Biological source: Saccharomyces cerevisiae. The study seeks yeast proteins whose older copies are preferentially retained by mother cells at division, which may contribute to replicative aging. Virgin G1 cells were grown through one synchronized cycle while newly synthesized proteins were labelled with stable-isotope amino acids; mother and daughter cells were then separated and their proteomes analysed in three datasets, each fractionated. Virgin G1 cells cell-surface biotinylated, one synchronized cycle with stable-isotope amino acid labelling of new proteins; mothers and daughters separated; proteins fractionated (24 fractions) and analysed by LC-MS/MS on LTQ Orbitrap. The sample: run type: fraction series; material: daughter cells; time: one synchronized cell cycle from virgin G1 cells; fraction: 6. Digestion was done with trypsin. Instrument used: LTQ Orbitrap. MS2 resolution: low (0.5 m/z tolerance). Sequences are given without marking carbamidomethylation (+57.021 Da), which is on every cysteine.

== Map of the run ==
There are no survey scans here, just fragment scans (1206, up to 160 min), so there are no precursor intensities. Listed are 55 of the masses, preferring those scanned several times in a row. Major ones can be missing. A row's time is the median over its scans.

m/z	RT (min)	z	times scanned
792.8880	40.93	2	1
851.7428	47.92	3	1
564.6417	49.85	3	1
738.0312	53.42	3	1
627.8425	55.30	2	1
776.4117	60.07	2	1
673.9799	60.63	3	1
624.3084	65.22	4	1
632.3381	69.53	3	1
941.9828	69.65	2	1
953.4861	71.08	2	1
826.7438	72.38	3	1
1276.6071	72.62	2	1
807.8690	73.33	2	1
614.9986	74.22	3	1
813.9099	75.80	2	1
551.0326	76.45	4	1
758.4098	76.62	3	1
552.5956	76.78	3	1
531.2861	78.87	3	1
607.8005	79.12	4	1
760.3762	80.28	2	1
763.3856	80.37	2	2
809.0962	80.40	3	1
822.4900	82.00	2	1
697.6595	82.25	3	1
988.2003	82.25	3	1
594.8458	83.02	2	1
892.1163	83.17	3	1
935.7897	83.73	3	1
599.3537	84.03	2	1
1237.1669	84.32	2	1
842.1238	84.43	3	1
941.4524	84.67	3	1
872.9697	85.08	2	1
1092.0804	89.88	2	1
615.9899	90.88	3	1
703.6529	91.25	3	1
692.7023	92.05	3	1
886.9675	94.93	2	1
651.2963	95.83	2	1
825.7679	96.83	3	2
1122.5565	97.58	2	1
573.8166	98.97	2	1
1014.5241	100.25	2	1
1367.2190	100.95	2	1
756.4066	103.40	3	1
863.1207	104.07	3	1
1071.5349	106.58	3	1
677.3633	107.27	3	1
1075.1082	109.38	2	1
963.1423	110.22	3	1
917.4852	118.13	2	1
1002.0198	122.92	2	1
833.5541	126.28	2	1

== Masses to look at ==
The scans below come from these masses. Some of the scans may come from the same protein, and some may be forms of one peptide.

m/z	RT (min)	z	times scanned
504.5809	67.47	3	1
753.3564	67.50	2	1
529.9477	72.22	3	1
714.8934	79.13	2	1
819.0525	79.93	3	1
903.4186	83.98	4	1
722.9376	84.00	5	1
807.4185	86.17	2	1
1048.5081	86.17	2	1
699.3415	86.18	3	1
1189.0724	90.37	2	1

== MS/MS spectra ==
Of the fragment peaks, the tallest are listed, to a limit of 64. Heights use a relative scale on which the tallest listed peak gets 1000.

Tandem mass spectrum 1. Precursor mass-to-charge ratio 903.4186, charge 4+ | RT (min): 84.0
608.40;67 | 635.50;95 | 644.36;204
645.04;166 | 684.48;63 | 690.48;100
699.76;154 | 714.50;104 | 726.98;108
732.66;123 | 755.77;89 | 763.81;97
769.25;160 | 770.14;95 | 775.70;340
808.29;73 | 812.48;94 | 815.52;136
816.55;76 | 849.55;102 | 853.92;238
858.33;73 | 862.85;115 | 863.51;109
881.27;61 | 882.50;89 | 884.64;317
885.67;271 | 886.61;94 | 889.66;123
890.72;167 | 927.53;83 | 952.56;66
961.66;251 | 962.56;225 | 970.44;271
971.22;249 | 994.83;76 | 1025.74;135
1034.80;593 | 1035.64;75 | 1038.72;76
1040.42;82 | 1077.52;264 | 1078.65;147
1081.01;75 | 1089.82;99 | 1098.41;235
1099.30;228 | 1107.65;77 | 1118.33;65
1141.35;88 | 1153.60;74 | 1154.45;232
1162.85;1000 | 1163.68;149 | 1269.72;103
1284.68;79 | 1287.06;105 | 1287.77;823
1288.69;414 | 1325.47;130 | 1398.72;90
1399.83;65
Plausible peptides:
1. SLGNHVMGMIEDDHSTSQQQQPLDFTSEHTLK, probability 0.99
From: Protein SLA2 (SLA2, P33338)
Fragment annotation: 608.40 b6, 644.36 y11++, 714.50 y6, 775.70 b21+++, 812.48 b15++, 815.52 y7, 816.55 y7 13C, 862.85 b16++, 927.53 b9, 961.66 b18-H2O++, 970.44 b18++, 994.83 y17++, 1025.74 b19-H2O++, 1034.80 b19++, 1040.42 b10, 1077.52 y9, 1078.65 y9 13C, 1098.41 b20++ or y19-NH3++, 1153.60 b21-H2O++, 1162.85 b21++, 1269.72 y11-H2O, 1284.68 b12, 1287.77 y11, 1288.69 y11 13C, 1325.47 b24++, 1398.72 b25++ or y12-NH3

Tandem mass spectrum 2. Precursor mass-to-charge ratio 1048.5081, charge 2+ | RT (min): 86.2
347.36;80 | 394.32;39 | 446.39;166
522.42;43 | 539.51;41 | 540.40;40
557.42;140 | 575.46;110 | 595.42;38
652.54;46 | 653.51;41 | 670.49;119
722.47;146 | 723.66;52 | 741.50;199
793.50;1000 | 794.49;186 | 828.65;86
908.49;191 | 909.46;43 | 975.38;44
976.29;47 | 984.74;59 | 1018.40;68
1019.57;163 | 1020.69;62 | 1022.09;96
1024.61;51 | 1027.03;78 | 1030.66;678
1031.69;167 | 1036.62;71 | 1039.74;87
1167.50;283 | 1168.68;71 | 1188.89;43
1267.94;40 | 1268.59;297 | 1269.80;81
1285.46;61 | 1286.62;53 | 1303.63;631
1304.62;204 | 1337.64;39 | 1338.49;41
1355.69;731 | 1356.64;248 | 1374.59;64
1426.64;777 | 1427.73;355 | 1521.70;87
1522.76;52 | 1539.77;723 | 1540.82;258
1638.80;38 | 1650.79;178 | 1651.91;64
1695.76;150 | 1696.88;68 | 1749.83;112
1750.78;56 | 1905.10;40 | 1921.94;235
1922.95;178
Plausible peptides:
1. KGSQGVIASTMQDAFEVGDR, probability 0.99
From: Probable NADPH:adrenodoxin oxidoreductase, mitochondrial (ARH1, P48360)
Fragment annotation: 347.36 y3, 446.39 y4, 557.42 b6, 575.46 y5 or y10-H2O++, 670.49 b7, 722.47 y6, 723.66 y6 13C, 741.50 b8, 793.50 y7, 794.49 y7 13C, 828.65 b9, 908.49 y8, 909.46 y8 13C, 984.74 y19++, 1019.57 y9-NH3, 1020.69 y9-NH3 13C, 1036.62 y9, 1039.74 precursor-H2O++, 1167.50 y10, 1168.68 y10 13C, 1268.59 y11, 1303.63 b13, 1304.62 b13 13C, 1337.64 y12-H2O, 1355.69 y12, 1356.64 y12 13C, 1374.59 b14, 1426.64 y13, 1427.73 y13 13C, 1521.70 b15 or y14-H2O, 1539.77 y14, 1540.82 y14 13C, 1638.80 y15, 1650.79 b16, 1651.91 b16 13C, 1695.76 y16, 1696.88 y16 13C, 1749.83 b17, 1750.78 b17 13C, 1921.94 b19, 1922.95 b19 13C

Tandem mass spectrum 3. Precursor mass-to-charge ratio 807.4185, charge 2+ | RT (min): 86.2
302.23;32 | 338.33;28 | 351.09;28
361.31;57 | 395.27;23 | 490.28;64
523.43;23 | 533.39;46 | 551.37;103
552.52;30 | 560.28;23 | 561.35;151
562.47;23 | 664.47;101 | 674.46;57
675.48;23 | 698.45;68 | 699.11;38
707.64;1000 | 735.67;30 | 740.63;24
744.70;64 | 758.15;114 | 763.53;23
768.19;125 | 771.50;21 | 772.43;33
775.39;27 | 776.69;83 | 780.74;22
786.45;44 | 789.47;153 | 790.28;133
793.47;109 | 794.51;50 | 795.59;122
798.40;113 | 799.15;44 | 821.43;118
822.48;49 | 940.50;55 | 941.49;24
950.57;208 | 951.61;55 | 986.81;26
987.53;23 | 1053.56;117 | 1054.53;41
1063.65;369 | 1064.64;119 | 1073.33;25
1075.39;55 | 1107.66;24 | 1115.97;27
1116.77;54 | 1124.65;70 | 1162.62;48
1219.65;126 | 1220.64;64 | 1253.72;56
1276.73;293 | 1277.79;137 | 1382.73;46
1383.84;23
Plausible peptides:
1. VTHGGVLEFIAEEGR, probability 0.99
From: Ubiquitin fusion degradation protein 1 (UFD1, P53044)
Fragment annotation: 338.33 b3, 361.31 y3, 395.27 b4, 490.28 y4, 533.39 b6-H2O, 551.37 b6, 552.52 b6 13C, 561.35 y5, 562.47 y5 13C, 664.47 b7, 674.46 y6, 675.48 y6 13C, 707.64 y13++, 758.15 y14++, 775.39 b8-H2O, 793.47 b8, 794.51 b8 13C, 798.40 precursor-H2O++, 821.43 y7, 822.48 y7 13C, 940.50 b9, 941.49 b9 13C, 950.57 y8, 951.61 y8 13C, 1053.56 b10, 1054.53 b10 13C, 1063.65 y9, 1064.64 y9 13C, 1124.65 b11, 1162.62 y10, 1219.65 y11, 1220.64 y11 13C, 1253.72 b12, 1276.73 y12, 1277.79 y12 13C, 1382.73 b13, 1383.84 b13 13C

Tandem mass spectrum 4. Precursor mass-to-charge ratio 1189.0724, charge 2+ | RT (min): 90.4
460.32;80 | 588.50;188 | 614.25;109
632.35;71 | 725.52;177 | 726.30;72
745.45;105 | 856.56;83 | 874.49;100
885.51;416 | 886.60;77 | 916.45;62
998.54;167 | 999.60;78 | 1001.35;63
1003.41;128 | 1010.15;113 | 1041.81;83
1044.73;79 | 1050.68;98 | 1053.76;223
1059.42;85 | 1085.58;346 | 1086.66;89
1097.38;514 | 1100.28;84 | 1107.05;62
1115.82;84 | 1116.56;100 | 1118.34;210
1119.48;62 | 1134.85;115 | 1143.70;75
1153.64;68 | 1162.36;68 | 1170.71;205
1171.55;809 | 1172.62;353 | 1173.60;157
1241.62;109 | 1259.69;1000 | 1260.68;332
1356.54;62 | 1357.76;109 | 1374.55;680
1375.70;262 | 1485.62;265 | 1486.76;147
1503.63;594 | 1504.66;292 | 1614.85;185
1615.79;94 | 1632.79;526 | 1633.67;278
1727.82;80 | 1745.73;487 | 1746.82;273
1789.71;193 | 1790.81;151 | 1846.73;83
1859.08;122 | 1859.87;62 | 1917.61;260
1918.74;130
Plausible peptides:
1. ALSSCILEEDSSSLCHGASLLK, probability 0.99
From: ADP-ribosylation factor guanine nucleotide-exchange factor SEC7 (SEC7, P11075)
Fragment annotation: 460.32 y4, 588.50 y6, 614.25 b6-H2O, 632.35 b6, 725.52 y7, 745.45 b7, 856.56 b8-H2O, 874.49 b8, 885.51 y8, 886.60 y8 13C, 998.54 y9, 999.60 y9 13C, 1003.41 b9, 1010.15 y18++, 1044.73 y19-H2O++, 1053.76 y19++, 1085.58 y10, 1086.66 y10 13C, 1097.38 y20++, 1107.05 b21-H2O++, 1118.34 b10, 1119.48 b10 13C, 1153.64 y21++, 1172.62 y11, 1173.60 y11 13C, 1241.62 y12-H2O, 1259.69 y12, 1260.68 y12 13C, 1356.54 y13-H2O, 1374.55 y13, 1375.70 y13 13C, 1485.62 y14-H2O, 1486.76 y14-H2O 13C, 1503.63 y14, 1504.66 y14 13C, 1632.79 y15, 1633.67 y15 13C, 1727.82 y16-H2O, 1745.73 y16, 1746.82 y16 13C, 1789.71 b16, 1790.81 b16 13C, 1846.73 b17, 1859.08 y17, 1917.61 b18, 1918.74 b18 13C

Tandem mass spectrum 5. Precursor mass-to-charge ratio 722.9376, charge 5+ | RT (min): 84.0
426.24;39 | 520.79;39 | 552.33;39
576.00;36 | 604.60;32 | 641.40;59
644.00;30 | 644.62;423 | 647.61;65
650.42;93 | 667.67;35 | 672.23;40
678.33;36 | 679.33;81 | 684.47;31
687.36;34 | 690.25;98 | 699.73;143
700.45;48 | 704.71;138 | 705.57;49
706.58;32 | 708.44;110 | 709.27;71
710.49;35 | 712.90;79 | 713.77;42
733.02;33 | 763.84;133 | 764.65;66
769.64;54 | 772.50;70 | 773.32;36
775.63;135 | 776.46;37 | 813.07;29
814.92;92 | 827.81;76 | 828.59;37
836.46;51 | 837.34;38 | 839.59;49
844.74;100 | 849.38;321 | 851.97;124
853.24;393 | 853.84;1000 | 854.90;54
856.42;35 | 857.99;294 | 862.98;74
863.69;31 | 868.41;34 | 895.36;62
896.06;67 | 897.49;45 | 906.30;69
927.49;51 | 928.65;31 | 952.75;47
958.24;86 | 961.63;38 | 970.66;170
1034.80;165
Same neutral mass as scan 1, at another charge and at about the same time. Recurring here: that scan's b9, b18++, b21+++ and y11++.
Plausible peptides:
1. SLGNHVMGMIEDDHSTSQQQQPLDFTSEHTLK, probability 0.90
From: Protein SLA2 (SLA2, P33338)
Fragment annotation: 644.62 y11++, 690.25 b19+++, 708.44 y12++, 775.63 b21+++, 814.92 y21+++, 853.84 b16-H2O++, 857.99 y22+++, 927.49 b9, 928.65 b9 13C, 958.24 y25+++, 970.66 b18++, 1034.80 b19++ or y27+++

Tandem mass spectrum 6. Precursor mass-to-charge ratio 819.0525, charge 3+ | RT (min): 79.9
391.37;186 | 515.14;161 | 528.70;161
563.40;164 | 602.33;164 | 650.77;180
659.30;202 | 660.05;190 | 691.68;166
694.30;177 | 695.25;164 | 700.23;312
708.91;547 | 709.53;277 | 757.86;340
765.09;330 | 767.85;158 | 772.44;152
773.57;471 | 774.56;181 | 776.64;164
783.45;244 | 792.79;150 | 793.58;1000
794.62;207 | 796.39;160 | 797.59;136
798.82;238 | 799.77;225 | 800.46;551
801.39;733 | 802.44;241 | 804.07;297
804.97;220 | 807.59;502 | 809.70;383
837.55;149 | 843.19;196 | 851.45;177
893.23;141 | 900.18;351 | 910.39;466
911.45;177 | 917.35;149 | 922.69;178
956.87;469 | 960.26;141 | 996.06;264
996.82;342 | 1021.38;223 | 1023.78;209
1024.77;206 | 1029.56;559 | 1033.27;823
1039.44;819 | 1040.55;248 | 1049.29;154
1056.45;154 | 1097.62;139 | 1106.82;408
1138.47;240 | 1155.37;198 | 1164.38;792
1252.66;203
Plausible peptides:
1. KTERPMNAQFNVESEMGDFPK, probability 0.99
From: ATP-dependent helicase NAM7 (NAM7, P30771)
Fragment annotation: 391.37 y3, 515.14 b4, 528.70 b9++, 563.40 y5, 602.33 b10++, 659.30 b11++, 694.30 y6, 700.23 y12++, 708.91 b12++, 773.57 b13++, 776.64 y20+++, 910.39 y8, 922.69 y16++, 1021.38 y9-H2O, 1033.27 b18++, 1039.44 y9, 1040.55 y9 13C, 1049.29 y18++, 1056.45 b9, 1097.62 b19-H2O++, 1106.82 b19++, 1138.47 y10, 1155.37 b20++ or y20-H2O++, 1164.38 y20++, 1252.66 y11

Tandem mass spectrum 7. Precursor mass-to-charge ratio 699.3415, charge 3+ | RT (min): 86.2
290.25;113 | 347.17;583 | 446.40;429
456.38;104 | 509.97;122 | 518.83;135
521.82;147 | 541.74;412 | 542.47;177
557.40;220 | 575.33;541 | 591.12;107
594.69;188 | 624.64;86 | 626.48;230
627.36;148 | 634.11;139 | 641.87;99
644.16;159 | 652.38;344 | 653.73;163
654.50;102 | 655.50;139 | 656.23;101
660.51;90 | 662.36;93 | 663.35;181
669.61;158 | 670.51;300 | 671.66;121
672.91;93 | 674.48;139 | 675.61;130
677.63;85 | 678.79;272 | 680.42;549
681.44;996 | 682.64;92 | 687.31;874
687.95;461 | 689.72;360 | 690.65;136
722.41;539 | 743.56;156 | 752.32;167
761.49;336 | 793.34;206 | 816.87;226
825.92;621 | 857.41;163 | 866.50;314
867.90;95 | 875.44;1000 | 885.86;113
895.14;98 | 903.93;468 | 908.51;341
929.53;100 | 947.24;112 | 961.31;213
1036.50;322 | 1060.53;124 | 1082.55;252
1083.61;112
Same neutral mass as scan 2, at another charge and at about the same time. Shared peaks include scan 2's b6, b7, y3, y4, y6, y7, y8 and y9.
Plausible peptides:
1. KGSQGVIASTMQDAFEVGDR, probability 0.99
From: Probable NADPH:adrenodoxin oxidoreductase, mitochondrial (ARH1, P48360)
Fragment annotation: 290.25 y2, 347.17 y3, 446.40 y4, 456.38 b10-H2O++, 518.83 y9++, 521.82 b11-H2O++, 557.40 b6, 575.33 y5, 652.38 b13++, 670.51 b7, 671.66 b7 13C, 687.95 b14++, 722.41 y6, 761.49 b15++, 793.34 y7, 825.92 b16++, 866.50 b17-H2O++, 875.44 b17++, 895.14 b18-H2O++, 903.93 b18++, 908.51 y8, 929.53 b10, 1036.50 y9, 1060.53 b11

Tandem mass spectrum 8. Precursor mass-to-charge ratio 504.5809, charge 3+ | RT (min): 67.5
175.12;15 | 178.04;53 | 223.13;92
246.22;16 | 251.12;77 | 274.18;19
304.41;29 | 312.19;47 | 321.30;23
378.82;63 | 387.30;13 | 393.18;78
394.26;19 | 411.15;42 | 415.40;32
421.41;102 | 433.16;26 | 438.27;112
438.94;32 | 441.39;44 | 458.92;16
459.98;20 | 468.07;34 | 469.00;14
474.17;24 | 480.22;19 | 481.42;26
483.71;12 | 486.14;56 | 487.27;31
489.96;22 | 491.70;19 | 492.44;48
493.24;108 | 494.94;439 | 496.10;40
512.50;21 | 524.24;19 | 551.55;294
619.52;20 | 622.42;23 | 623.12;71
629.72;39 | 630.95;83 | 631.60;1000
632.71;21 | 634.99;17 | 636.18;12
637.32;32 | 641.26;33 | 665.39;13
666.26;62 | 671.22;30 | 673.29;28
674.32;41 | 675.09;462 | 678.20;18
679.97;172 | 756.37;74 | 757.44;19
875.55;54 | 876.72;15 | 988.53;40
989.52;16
Plausible peptides:
1. YSCIILDEAHER(+6), probability 0.99
From: Pre-mRNA-splicing factor ATP-dependent RNA helicase PRP43 (PRP43, P53131)
Fragment annotation: 223.13 a2, 251.12 b2, 393.18 b3-H2O, 394.26 b3-H2O 13C, 411.15 b3, 421.41 y10+++, 438.27 y7++, 494.94 y8++, 551.55 y9++, 631.60 y10++, 637.32 b5, 675.09 y11++, 875.55 y7, 876.72 y7 13C, 988.53 y8, 989.52 y8 13C

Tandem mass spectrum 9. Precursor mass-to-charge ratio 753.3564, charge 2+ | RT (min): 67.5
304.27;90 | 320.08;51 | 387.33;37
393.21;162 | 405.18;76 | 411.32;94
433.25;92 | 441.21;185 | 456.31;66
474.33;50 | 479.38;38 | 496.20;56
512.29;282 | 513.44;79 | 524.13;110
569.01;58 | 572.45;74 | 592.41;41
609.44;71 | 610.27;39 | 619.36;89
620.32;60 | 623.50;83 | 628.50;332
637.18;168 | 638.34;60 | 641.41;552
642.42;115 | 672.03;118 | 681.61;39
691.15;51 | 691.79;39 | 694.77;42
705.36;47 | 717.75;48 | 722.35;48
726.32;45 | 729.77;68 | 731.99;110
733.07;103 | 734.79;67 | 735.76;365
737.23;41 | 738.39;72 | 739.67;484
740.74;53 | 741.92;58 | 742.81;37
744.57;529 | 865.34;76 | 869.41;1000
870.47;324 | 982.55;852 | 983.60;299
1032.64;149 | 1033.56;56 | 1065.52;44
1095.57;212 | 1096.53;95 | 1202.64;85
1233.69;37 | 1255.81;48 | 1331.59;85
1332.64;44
Relative to scan 8, the neutral mass is about 6.02 Da lighter. The peaks in common include that scan's b3 and b5. Moved by the same mass, divided by the ion's charge: scan 8's y7 to 869.41, y8 to 982.55, y10++ to 628.50, y11++ to 672.03.
Plausible peptides:
1. YSCIILDEAHER, probability 0.99
From: Pre-mRNA-splicing factor ATP-dependent RNA helicase PRP43 (PRP43, P53131)
Fragment annotation: 304.27 y2, 393.21 b3-H2O, 411.32 b3, 441.21 y3, 496.20 a4, 512.29 y4, 513.44 y4 13C, 524.13 b4, 609.44 a5, 619.36 b5-H2O, 628.50 y10++, 637.18 b5, 638.34 b5 13C, 641.41 y5, 642.42 y5 13C, 672.03 y11++, 738.39 y6-H2O, 744.57 precursor-H2O++, 865.34 b7, 869.41 y7, 870.47 y7 13C, 982.55 y8, 983.60 y8 13C, 1065.52 b9, 1095.57 y9, 1096.53 y9 13C, 1202.64 b10, 1255.81 y10, 1331.59 b11, 1332.64 b11 13C

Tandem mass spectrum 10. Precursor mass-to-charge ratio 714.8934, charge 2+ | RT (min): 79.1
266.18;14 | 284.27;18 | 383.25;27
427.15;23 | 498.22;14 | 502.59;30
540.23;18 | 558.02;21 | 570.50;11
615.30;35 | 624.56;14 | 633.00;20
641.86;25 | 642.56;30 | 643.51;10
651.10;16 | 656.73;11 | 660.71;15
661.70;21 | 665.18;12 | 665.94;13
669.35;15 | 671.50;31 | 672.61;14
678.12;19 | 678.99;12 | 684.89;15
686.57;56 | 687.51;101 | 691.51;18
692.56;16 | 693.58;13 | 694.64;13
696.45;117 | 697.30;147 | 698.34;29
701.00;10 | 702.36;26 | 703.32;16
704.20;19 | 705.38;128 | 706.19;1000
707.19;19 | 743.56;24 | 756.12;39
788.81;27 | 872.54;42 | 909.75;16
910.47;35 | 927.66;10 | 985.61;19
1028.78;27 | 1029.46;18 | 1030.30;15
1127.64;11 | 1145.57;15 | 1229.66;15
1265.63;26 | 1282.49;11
Plausible peptides:
1. QADEIEQILVHK(+6), probability 0.99
From: Actin-related protein 2/3 complex subunit 4 (ARC19, P33204)
Fragment annotation: 427.15 b4-NH3, 502.59 y4, 558.02 y9++, 686.57 b6, 706.19 precursor-H2O++, 743.56 y6, 872.54 y7, 910.47 b8-NH3

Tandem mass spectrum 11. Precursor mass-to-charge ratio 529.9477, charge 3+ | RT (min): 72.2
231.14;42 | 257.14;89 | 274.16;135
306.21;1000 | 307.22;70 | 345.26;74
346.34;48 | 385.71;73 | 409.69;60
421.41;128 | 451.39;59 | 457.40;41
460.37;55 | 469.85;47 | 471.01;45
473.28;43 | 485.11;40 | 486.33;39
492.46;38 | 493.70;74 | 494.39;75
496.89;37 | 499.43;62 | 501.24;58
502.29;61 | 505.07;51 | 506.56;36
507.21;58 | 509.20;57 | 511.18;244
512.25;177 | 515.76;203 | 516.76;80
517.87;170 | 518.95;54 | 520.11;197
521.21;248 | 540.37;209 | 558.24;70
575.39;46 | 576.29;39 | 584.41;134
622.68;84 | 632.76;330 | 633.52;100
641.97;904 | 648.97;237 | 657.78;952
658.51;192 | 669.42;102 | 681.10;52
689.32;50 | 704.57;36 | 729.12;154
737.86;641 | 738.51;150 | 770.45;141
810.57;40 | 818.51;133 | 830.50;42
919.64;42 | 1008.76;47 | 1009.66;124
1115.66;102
Plausible peptides:
1. ICAK(+6)PLETELDMR(+6), probability 0.99
From: ADP-ribosylation factor guanine nucleotide-exchange factor SEC7 (SEC7, P11075)
Fragment annotation: 257.14 b2-NH3, 274.16 b2, 385.71 y6++, 460.37 b8++, 515.76 b9-H2O++, 540.37 y4, 622.68 y10++, 648.97 y11-H2O++, 657.78 y11++, 669.42 y5, 704.57 b12++, 729.12 y12-H2O++, 737.86 y12++, 770.45 y6, 818.51 b7, 919.64 b8

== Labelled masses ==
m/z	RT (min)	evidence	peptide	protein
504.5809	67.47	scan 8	YSCIILDEAHER(+6)	PRP43
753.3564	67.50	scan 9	YSCIILDEAHER	PRP43
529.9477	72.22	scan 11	ICAK(+6)PLETELDMR(+6)	SEC7
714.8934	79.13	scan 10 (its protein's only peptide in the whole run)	QADEIEQILVHK(+6)	ARC19 (rests on one peptide)
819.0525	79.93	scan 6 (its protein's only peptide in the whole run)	KTERPMNAQFNVESEMGDFPK	NAM7 (rests on one peptide)
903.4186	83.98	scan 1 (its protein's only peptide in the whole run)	SLGNHVMGMIEDDHSTSQQQQPLDFTSEHTLK	SLA2 (rests on one peptide)
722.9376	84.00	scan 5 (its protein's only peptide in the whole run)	SLGNHVMGMIEDDHSTSQQQQPLDFTSEHTLK	SLA2 (rests on one peptide)
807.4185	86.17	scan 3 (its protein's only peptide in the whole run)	VTHGGVLEFIAEEGR	UFD1 (rests on one peptide)
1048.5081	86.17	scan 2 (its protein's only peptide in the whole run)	KGSQGVIASTMQDAFEVGDR	ARH1 (rests on one peptide)
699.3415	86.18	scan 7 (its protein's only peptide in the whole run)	KGSQGVIASTMQDAFEVGDR	ARH1 (rests on one peptide)
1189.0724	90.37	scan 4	ALSSCILEEDSSSLCHGASLLK	SEC7

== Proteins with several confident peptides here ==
- Scans 4 and 11: 2 peptides of ADP-ribosylation factor guanine nucleotide-exchange factor SEC7 (SEC7, P11075). These scans cover residues 369-390 and 510-522 of its 2009 residues.